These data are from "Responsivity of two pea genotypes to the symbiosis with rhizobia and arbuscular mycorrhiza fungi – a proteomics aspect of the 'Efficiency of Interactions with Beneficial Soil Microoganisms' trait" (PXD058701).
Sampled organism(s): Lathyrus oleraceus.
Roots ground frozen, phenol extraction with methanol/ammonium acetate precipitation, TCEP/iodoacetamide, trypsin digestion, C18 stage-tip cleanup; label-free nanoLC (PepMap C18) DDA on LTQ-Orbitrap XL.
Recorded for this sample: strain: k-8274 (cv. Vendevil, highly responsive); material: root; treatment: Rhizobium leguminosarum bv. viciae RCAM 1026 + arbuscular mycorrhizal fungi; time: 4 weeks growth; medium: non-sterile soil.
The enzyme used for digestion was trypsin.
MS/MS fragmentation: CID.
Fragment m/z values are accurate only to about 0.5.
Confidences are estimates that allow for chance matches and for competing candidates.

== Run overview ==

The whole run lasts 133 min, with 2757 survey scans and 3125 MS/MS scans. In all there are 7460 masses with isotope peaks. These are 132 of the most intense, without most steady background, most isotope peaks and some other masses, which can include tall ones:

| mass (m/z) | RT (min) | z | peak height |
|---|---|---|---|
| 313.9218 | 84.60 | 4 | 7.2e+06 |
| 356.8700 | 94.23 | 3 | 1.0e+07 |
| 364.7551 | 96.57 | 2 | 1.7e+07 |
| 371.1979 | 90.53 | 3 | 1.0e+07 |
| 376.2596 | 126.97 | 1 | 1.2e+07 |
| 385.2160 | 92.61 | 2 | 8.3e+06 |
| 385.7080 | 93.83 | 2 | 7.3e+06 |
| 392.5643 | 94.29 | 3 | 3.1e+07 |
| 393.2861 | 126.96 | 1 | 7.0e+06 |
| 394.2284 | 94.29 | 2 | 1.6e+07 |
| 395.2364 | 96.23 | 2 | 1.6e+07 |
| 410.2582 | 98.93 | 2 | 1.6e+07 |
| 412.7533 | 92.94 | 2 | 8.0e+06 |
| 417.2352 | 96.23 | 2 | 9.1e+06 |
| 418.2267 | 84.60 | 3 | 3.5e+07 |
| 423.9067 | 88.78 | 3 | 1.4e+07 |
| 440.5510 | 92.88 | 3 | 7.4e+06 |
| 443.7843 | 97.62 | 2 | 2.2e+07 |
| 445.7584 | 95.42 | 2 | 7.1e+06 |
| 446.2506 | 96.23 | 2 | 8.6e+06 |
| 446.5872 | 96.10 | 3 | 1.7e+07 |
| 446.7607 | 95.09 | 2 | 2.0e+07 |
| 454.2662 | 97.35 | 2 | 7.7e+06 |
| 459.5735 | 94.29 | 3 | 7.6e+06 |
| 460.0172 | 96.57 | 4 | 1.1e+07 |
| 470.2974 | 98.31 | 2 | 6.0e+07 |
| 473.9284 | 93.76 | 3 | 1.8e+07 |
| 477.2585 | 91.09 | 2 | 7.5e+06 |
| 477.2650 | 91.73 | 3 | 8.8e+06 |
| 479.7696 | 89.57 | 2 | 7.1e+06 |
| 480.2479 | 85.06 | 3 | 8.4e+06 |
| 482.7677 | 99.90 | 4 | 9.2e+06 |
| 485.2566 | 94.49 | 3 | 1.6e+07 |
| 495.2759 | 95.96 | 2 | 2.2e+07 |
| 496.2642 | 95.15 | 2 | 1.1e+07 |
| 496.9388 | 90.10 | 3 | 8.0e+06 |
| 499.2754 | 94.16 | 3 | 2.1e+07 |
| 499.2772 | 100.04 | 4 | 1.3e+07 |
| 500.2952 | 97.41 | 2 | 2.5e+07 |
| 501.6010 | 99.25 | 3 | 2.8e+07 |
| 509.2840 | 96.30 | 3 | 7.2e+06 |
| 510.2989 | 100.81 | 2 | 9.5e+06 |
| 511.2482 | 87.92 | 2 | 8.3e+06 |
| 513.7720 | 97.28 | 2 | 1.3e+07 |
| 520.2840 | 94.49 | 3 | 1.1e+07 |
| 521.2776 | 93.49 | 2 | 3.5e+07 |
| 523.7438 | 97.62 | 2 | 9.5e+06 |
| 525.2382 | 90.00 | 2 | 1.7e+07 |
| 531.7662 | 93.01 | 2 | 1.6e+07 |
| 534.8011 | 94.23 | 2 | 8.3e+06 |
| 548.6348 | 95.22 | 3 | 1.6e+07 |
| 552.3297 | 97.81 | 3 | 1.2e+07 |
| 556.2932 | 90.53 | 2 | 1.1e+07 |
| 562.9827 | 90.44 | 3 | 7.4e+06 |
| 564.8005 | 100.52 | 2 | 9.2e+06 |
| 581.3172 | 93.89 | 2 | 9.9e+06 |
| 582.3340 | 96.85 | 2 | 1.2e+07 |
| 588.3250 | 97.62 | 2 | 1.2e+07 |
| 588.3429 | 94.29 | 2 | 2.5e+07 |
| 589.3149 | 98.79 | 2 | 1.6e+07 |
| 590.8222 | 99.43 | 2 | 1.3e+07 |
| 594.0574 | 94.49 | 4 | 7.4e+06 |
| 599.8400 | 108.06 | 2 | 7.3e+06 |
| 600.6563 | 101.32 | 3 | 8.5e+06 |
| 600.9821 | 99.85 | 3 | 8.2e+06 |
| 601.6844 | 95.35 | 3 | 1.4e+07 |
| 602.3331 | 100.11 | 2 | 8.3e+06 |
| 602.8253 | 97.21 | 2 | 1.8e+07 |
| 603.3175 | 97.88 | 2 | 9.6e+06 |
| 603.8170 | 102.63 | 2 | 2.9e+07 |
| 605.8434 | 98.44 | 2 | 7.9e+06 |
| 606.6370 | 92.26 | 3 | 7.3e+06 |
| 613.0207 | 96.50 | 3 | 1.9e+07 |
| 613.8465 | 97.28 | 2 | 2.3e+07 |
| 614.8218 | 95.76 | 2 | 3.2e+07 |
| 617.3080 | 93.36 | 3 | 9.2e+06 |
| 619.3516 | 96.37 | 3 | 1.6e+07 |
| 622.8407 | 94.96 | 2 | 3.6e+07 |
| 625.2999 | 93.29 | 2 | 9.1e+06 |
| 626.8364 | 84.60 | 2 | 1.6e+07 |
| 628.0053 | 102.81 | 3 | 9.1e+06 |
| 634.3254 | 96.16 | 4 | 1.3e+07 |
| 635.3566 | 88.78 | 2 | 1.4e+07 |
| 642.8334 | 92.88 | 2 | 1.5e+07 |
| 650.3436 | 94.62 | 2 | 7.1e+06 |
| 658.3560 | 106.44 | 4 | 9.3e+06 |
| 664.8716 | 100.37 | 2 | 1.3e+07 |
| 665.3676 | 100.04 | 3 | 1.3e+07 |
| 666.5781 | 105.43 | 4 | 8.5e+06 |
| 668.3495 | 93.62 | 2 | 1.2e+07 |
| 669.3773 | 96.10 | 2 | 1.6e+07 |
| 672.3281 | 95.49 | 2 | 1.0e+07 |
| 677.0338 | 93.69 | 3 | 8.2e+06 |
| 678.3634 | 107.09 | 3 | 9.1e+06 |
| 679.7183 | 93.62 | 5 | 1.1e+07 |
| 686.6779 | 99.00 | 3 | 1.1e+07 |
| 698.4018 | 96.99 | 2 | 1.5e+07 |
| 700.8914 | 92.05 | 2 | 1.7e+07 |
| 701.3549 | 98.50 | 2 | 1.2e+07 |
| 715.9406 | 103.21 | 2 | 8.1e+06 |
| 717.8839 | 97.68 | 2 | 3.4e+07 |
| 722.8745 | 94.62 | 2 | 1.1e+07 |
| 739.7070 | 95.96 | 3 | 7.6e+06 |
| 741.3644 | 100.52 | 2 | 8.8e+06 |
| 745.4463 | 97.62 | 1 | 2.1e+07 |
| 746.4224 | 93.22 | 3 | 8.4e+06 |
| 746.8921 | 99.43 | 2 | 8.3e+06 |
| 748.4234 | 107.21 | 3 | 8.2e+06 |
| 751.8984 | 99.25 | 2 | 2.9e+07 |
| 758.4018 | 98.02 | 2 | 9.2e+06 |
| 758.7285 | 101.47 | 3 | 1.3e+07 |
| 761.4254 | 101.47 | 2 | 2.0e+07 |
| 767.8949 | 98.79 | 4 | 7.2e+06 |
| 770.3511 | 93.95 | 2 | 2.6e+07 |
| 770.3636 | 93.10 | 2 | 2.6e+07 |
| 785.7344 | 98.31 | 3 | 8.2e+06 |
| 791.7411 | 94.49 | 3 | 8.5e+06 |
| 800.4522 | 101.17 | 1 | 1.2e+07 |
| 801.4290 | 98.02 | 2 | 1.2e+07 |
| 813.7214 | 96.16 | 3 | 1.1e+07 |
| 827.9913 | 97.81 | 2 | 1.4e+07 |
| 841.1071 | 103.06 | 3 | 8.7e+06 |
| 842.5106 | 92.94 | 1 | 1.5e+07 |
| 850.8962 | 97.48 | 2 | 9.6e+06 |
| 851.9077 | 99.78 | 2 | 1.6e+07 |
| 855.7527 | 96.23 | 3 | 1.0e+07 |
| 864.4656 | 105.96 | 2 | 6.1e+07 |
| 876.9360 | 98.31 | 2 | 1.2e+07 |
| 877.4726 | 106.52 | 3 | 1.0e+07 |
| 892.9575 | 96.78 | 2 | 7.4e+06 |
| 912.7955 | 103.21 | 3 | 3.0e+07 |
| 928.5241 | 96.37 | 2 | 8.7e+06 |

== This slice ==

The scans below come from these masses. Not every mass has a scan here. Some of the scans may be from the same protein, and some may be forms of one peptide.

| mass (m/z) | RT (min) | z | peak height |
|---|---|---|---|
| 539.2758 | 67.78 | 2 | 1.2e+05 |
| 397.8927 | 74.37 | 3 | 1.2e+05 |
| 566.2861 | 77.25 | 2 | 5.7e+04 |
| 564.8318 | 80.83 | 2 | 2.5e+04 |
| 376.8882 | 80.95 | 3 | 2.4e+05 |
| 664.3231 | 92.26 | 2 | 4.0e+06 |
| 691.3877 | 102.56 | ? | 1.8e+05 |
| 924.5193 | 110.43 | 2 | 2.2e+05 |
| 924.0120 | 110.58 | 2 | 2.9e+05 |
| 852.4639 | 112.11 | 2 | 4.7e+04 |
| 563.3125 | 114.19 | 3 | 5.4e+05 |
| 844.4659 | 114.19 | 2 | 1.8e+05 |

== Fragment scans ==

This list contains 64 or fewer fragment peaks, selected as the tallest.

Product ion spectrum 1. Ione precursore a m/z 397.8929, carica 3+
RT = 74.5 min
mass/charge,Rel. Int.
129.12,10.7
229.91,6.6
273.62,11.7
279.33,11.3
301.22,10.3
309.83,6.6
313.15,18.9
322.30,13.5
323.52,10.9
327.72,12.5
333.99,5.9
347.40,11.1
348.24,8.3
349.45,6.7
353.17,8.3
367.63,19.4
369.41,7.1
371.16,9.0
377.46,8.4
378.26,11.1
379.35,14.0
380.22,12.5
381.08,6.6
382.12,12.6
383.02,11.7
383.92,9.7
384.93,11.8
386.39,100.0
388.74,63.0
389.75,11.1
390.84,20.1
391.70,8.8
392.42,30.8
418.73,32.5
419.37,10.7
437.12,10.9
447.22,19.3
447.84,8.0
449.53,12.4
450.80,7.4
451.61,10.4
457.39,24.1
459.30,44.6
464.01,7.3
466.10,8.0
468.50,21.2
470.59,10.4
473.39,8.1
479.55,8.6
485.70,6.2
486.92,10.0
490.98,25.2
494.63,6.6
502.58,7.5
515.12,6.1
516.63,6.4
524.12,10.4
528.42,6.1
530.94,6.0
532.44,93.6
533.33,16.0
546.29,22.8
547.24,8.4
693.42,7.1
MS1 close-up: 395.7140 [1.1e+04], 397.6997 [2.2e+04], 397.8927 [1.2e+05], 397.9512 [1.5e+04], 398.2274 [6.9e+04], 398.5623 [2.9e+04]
Fragment matches: {"322.30": "y2", "459.30": "y3", "546.29": "y4", "273.62": "y4^2+", "693.42": "y5", "347.40": "y5^2+", "468.50": "y7^2+", "532.44": "y8^2+", "386.39": "b3", "367.63": "b6^2+", "528.42": "y4-H2O", "369.41": "b3-NH3", "547.24": "y4 iso1"}
ID: KKEIFSHFR (99%)

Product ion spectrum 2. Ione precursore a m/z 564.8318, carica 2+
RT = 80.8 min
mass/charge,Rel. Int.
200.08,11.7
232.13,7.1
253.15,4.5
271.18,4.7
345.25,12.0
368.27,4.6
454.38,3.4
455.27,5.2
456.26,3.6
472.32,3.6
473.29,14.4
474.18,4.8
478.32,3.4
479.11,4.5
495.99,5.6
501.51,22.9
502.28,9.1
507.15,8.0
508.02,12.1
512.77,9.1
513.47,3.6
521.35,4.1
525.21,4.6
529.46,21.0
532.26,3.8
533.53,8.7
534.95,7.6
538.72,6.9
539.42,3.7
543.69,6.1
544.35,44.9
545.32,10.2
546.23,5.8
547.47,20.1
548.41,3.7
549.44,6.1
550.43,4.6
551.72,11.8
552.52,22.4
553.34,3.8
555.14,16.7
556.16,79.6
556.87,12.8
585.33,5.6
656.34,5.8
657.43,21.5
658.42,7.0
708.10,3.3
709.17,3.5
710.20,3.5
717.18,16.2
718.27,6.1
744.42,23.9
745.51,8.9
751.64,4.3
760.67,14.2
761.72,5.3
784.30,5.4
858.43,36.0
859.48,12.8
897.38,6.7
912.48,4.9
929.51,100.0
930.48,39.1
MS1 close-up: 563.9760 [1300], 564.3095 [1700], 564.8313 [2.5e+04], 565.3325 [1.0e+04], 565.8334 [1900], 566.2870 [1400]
Fragment matches: {"232.13": "y2", "345.25": "y3", "473.29": "y4", "544.35": "y5", "657.43": "y6", "744.42": "y7", "858.43": "y8", "929.51": "y9", "529.46": "y10^2+", "200.08": "b2", "271.18": "b3", "472.32": "b5", "585.33": "b6", "656.34": "b7", "912.48": "y9-NH3", "253.15": "b3-H2O", "368.27": "b4-NH3", "556.16": "parent-H2O^2+", "474.18": "y4 iso1", "545.32": "y5 iso1", "658.42": "y6 iso1", "745.51": "y7 iso1", "859.48": "y8 iso1", "930.48": "y9 iso1"}
ID: AKANSLAQLGR (90%)

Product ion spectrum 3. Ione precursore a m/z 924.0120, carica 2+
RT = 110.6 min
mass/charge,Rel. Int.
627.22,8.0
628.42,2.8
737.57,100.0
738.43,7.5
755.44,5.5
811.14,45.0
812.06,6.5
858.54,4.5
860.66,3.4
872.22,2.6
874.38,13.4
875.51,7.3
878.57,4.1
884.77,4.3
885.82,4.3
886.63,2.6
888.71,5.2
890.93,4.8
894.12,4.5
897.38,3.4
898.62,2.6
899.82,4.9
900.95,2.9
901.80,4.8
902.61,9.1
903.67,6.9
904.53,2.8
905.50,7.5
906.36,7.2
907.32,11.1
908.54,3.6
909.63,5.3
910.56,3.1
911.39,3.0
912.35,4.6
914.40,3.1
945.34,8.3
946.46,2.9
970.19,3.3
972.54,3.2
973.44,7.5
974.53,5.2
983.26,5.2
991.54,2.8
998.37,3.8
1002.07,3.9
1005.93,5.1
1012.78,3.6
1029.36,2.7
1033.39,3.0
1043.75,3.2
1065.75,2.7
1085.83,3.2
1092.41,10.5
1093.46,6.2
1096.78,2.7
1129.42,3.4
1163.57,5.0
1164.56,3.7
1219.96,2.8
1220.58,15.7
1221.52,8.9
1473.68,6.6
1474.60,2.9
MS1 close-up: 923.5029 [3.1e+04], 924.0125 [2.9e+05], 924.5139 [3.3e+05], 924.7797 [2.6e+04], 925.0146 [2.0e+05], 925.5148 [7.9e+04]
Fragment matches: {"874.38": "y8", "945.34": "y9", "1092.41": "y10", "1163.57": "y11", "1220.58": "y12", "1473.68": "y15", "737.57": "y15^2+", "811.14": "y16^2+", "627.22": "b6", "755.44": "b8", "902.61": "b9", "973.44": "b10", "628.42": "b6 iso1", "875.51": "y8 iso1", "946.46": "y9 iso1", "974.53": "b10 iso1", "1093.46": "y10 iso1", "1164.56": "y11 iso1", "1221.52": "y12 iso1", "1474.60": "y15 iso1"}
ID: LIFPGVGAFAPAMEVLSK (90%)

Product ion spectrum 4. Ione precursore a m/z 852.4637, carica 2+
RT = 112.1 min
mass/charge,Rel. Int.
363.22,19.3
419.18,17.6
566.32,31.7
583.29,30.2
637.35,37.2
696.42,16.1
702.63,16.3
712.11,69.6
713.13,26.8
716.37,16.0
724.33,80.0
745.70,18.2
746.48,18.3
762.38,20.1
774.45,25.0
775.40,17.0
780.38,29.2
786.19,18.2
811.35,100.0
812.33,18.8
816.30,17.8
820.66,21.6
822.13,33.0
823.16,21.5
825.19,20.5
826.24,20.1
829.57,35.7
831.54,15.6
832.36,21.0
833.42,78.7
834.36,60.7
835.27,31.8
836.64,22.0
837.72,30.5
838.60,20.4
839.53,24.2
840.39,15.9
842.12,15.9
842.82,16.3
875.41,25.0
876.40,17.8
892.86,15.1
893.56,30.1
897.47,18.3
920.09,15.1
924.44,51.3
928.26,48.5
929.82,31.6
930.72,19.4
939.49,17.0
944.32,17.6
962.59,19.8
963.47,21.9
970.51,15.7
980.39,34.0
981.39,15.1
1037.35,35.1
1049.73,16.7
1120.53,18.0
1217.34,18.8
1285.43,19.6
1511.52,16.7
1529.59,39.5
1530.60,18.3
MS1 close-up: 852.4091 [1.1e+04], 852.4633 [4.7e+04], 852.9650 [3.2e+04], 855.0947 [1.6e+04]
Fragment matches: {"419.18": "y3", "566.32": "y4", "637.35": "y5", "724.33": "y6", "811.35": "y7", "924.44": "y8", "1037.35": "y9", "780.38": "b8", "893.56": "b9", "980.39": "b10", "1529.59": "b15", "762.38": "b8-H2O", "875.41": "b9-H2O", "962.59": "b10-H2O", "963.47": "b10-NH3", "1120.53": "b12-H2O", "812.33": "y7 iso1", "876.40": "b9-H2O iso1", "981.39": "b10 iso1", "1530.60": "b15 iso1"}
ID: TANPVALLLSSAM[+15.9949]MLR (85%); alternatively TANPVALLLSSAMM[+15.9949]LR (15%)
Localization is not certain.

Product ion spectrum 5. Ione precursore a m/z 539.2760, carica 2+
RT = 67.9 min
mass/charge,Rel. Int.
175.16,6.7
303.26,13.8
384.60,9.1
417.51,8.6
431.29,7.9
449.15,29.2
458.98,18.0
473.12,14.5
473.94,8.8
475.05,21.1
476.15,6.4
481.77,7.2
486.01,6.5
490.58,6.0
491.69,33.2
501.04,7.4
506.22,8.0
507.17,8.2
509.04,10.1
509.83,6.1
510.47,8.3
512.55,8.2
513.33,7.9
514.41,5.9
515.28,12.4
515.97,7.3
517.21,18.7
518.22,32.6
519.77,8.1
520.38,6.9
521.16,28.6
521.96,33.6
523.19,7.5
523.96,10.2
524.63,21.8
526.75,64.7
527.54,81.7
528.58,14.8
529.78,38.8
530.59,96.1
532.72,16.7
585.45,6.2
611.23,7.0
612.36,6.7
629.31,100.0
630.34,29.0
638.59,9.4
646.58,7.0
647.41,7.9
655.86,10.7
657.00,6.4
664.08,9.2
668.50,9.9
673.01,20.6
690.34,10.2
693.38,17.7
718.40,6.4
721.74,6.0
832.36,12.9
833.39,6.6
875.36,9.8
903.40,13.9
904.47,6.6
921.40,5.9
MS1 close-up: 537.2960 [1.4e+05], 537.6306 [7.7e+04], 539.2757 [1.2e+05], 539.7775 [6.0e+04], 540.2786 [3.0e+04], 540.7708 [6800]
Fragment matches: {"175.16": "y1", "629.31": "y6", "449.15": "b3", "647.41": "b5", "718.40": "b6", "832.36": "b7", "903.40": "b8", "515.28": "y5-NH3", "611.23": "y6-H2O", "690.34": "a6", "530.59": "parent-H2O^2+", "630.34": "y6 iso1", "833.39": "b7 iso1", "904.47": "b8 iso1"}
ID: [+42.0106]-SYRPTANAR (95%)

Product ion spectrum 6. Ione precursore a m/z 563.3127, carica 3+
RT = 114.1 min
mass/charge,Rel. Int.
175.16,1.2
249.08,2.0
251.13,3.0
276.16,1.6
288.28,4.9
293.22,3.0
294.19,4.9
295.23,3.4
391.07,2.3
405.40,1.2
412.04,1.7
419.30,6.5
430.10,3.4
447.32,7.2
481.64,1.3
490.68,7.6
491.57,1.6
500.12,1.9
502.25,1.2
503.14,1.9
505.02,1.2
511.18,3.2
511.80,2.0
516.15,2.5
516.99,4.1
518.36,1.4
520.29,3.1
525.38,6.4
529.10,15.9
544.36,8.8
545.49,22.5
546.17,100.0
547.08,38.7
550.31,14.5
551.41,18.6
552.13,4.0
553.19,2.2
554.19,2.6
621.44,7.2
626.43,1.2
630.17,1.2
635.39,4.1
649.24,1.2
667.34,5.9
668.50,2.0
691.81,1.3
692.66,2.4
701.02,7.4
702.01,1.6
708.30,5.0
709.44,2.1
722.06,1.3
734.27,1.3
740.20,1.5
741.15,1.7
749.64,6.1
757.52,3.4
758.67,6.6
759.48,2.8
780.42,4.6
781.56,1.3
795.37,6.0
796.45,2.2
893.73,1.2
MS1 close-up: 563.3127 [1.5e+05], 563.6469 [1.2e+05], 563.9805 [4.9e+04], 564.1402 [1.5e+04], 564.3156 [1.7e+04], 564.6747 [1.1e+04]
Compared with scan 4, this peptide measures about 16.00 Da lighter. Recurring here: scan 4's b8 and y3. Moved by the same mass: that scan's y4 to 550.31, y5 to 621.44, y6 to 708.30, y7 to 795.37.
Fragment matches: {"288.28": "y2", "419.30": "y3", "550.31": "y4", "621.44": "y5", "708.30": "y6", "795.37": "y7", "511.18": "y9^2+", "758.67": "y14^2+", "554.19": "b6", "667.34": "b7", "780.42": "b8", "447.32": "b9^2+", "635.39": "b13^2+", "701.02": "b14^2+", "757.52": "b15^2+", "668.50": "b7 iso1", "709.44": "y6 iso1", "781.56": "b8 iso1", "796.45": "y7 iso1"}
ID: TANPVALLLSSAMMLR (99%)

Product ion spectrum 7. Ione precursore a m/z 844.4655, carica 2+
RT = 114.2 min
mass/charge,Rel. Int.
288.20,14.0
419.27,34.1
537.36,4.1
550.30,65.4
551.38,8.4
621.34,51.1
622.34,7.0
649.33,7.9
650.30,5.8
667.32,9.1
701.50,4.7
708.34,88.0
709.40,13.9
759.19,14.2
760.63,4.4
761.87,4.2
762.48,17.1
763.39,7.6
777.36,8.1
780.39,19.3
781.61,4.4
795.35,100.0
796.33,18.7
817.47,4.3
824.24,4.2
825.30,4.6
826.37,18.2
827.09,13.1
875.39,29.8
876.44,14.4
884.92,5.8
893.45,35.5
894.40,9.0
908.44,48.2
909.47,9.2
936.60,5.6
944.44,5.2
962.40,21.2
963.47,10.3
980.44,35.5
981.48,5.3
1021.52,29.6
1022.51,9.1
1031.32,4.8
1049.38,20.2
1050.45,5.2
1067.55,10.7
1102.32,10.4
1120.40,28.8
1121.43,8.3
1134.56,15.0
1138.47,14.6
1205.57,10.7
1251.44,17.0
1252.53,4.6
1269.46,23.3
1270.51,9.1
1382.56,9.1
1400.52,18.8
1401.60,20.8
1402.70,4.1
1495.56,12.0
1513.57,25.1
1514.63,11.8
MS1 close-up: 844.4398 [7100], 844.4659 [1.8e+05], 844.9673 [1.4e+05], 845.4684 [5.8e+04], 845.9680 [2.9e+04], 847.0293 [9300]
The same neutral mass as scan 6, at another charge and at about the same time. Recurring here: scan 6's b7, b8, y2, y3, y4, y5, y6 and y7.
Fragment matches: {"288.20": "y2", "419.27": "y3", "550.30": "y4", "621.34": "y5", "708.34": "y6", "795.35": "y7", "908.44": "y8", "1021.52": "y9", "1134.56": "y10", "1205.57": "y11", "1401.60": "y13", "701.50": "y13^2+", "667.32": "b7", "780.39": "b8", "893.45": "b9", "980.44": "b10", "1067.55": "b11", "1138.47": "b12", "1269.46": "b13", "1400.52": "b14", "1513.57": "b15", "777.36": "y7-H2O", "537.36": "b6-NH3", "649.33": "b7-H2O", "762.48": "b8-H2O", "875.39": "b9-H2O", "962.40": "b10-H2O", "1049.38": "b11-H2O", "1382.56": "b14-H2O", "551.38": "y4 iso1", "622.34": "y5 iso1", "709.40": "y6 iso1", "796.33": "y7 iso1", "894.40": "b9 iso1", "909.47": "y8 iso1", "981.48": "b10 iso1", "1022.51": "y9 iso1", "1270.51": "b13 iso1", "1402.70": "y13 iso1", "1514.63": "b15 iso1"}
ID: TANPVALLLSSAMMLR (99%)

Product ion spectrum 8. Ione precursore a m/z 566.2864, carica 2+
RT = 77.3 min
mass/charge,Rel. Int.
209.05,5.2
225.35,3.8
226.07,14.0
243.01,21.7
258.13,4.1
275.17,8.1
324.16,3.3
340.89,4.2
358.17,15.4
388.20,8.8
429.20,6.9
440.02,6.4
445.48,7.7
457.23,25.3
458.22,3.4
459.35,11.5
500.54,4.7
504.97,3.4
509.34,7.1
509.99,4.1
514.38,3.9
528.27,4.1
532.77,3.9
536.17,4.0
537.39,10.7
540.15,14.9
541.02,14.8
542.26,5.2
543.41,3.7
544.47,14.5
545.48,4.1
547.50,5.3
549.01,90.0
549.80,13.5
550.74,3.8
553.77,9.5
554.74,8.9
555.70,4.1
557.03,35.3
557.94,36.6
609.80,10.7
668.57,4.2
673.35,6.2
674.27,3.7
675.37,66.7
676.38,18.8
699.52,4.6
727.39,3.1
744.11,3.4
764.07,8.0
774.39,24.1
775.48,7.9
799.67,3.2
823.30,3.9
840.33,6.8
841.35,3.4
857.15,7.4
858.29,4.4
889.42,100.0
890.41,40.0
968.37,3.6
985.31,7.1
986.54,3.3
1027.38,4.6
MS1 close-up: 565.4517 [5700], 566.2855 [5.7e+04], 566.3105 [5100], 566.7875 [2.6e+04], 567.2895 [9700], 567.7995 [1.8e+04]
Fragment matches: {"275.17": "y2", "388.20": "y3", "459.35": "y4", "675.37": "y6", "774.39": "y7", "889.42": "y8", "509.34": "y9^2+", "243.01": "b2", "358.17": "b3", "457.23": "b4", "673.35": "b6", "258.13": "y2-NH3", "226.07": "b2-NH3", "540.15": "b5-H2O", "840.33": "b8-NH3", "968.37": "b9-NH3", "429.20": "a4", "557.03": "parent-H2O^2+", "458.22": "b4 iso1", "676.38": "y6 iso1", "775.48": "y7 iso1", "841.35": "b8-NH3 iso1", "890.41": "y8 iso1"}
ID: NQDVTDAIQK (99%)

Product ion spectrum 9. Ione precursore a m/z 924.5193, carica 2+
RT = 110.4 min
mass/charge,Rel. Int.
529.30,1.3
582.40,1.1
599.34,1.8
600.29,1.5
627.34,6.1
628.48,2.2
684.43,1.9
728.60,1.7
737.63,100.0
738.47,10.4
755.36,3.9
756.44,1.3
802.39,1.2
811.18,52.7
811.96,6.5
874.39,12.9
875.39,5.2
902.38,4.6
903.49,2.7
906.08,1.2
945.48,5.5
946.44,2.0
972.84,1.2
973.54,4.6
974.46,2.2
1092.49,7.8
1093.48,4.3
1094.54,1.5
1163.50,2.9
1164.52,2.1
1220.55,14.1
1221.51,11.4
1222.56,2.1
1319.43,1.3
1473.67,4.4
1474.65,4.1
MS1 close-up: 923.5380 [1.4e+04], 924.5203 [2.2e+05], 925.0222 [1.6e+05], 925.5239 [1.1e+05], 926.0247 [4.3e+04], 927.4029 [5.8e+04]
Fragment matches: {"874.39": "y8", "1092.49": "y10", "1163.50": "y11", "1220.55": "y12", "1473.67": "y15", "737.63": "y15^2+", "811.18": "y16^2+", "627.34": "b6", "755.36": "b8", "902.38": "b9", "973.54": "b10", "628.48": "b6 iso1", "756.44": "b8 iso1", "875.39": "y8 iso1", "903.49": "b9 iso1", "974.46": "b10 iso1", "1093.48": "y10 iso1", "1164.52": "y11 iso1", "1221.51": "y12 iso1", "1474.65": "y15 iso1"}
ID: LIFPGVGAFAPAMEVLSK at M+1 (90%)

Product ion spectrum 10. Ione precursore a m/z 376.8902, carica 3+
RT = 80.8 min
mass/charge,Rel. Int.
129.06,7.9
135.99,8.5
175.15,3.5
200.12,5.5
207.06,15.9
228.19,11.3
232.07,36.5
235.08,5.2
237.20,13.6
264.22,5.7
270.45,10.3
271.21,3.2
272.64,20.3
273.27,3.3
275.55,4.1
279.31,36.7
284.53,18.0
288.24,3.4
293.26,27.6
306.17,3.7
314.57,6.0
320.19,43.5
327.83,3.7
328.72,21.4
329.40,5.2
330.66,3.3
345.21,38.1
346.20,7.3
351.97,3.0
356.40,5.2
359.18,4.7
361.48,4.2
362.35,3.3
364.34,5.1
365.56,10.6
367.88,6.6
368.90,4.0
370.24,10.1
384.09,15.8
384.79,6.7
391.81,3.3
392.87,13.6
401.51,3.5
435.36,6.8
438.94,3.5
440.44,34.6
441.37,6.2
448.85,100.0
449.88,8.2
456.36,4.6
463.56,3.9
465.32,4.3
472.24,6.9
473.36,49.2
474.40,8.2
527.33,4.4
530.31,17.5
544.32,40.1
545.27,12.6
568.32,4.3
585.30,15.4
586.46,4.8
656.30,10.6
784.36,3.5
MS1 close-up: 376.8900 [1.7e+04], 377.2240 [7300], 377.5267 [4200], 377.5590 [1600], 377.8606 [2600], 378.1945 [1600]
Same neutral mass as scan 2, in a different charge state and at about the same time. Shared peaks include scan 2's b2, b5, b6, b7, y2, y3, y4 and y5.
Fragment matches: {"175.15": "y1", "232.07": "y2", "345.21": "y3", "473.36": "y4", "544.32": "y5", "272.64": "y5^2+", "465.32": "y9^2+", "200.12": "b2", "135.99": "b3^2+", "472.24": "b5", "585.30": "b6", "293.26": "b6^2+", "656.30": "b7", "328.72": "b7^2+", "784.36": "b8", "392.87": "b8^2+", "568.32": "b6-NH3", "440.44": "b9-H2O^2+", "474.40": "y4 iso1", "545.27": "y5 iso1", "586.46": "b6 iso1"}
ID: AKANSLAQLGR (90%)

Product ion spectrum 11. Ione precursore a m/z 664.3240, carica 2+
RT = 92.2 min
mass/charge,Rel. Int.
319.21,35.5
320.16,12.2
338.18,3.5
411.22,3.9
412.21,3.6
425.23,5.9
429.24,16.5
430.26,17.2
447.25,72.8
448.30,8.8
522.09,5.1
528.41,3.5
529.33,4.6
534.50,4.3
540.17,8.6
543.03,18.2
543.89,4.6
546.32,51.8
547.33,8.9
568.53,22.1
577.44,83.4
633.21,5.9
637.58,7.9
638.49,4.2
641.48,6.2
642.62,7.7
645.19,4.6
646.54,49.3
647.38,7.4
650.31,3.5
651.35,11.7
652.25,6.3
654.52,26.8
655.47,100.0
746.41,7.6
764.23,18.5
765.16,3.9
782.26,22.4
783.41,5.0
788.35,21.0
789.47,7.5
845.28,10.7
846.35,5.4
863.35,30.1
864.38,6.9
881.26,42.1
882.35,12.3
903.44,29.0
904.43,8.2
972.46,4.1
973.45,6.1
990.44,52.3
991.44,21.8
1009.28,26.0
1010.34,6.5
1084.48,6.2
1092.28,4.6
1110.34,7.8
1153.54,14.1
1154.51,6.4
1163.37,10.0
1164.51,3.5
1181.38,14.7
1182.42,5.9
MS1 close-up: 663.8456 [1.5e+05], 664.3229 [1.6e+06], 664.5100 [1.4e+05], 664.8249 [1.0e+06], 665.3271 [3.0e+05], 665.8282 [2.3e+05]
Fragment matches: {"319.21": "y3", "447.25": "y4", "546.32": "y5", "788.35": "y7", "903.44": "y8", "990.44": "y9", "1153.54": "y10", "577.44": "y10^2+", "338.18": "b3", "425.23": "b4", "540.17": "b5", "782.26": "b7", "881.26": "b8", "1009.28": "b9", "1110.34": "b10", "1181.38": "b11", "429.24": "y4-H2O", "430.26": "y4-NH3", "529.33": "y5-NH3", "972.46": "y9-H2O", "973.45": "y9-NH3", "522.09": "b5-H2O", "764.23": "b7-H2O", "863.35": "b8-H2O", "1163.37": "b11-H2O", "655.47": "parent-H2O^2+", "448.30": "y4 iso1", "547.33": "y5 iso1", "765.16": "b7-H2O iso1", "783.41": "b7 iso1", "789.47": "y7 iso1", "864.38": "b8-H2O iso1", "882.35": "b8 iso1", "904.43": "y8 iso1", "991.44": "y9 iso1", "1010.34": "b9 iso1", "1154.51": "y10 iso1", "1182.42": "b11 iso1"}
ID: SSYSDELVQTAK (99%)

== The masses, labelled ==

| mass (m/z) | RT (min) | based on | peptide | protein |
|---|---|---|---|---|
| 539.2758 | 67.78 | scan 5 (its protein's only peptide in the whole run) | [+42.0106]-SYRPTANAR | a variant or close relative of Importin subunit alpha (A0A9D5A8N7) (rests on one peptide) |
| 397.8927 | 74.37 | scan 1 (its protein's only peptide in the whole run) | KKEIFSHFR | Dirigent protein (A0A9D4VZ62) (rests on one peptide) |
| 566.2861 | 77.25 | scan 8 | NQDVTDAIQK | ERBB-3 BINDING PROTEIN 1 (A0A9D4X406) |
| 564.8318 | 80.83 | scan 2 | AKANSLAQLGR | Fructose-bisphosphate aldolase (A0A9D4WGV9) |
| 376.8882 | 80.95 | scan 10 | AKANSLAQLGR | Fructose-bisphosphate aldolase (A0A9D4WGV9) |
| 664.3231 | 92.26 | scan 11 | SSYSDELVQTAK | Fructose-bisphosphate aldolase (A0A9D4WGV9) |
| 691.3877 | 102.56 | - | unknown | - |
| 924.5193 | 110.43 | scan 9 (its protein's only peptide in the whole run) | LIFPGVGAFAPAMEVLSK at M+1 | Imidazole glycerol phosphate synthase hisHF (A0A9D4WXC4) (rests on one peptide) |
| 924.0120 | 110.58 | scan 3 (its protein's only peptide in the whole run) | LIFPGVGAFAPAMEVLSK | Imidazole glycerol phosphate synthase hisHF (A0A9D4WXC4) (rests on one peptide) |
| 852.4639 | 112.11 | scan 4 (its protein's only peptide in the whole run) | TANPVALLLSSAM[+15.9949]MLR (site uncertain) | Isocitrate dehydrogenase (NAD(+)) idh1 (A0A9D5ANQ3) (rests on one peptide) |
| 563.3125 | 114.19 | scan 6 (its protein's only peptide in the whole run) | TANPVALLLSSAMMLR | Isocitrate dehydrogenase (NAD(+)) idh1 (A0A9D5ANQ3) (rests on one peptide) |
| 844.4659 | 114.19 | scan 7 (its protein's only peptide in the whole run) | TANPVALLLSSAMMLR | Isocitrate dehydrogenase (NAD(+)) idh1 (A0A9D5ANQ3) (rests on one peptide) |

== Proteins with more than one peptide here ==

- Scans 2, 10 and 11: 2 peptides of Fructose-bisphosphate aldolase (KIW84_065976, A0A9D4WGV9). These scans cover residues 41-52 and 359-369 of its 390 residues.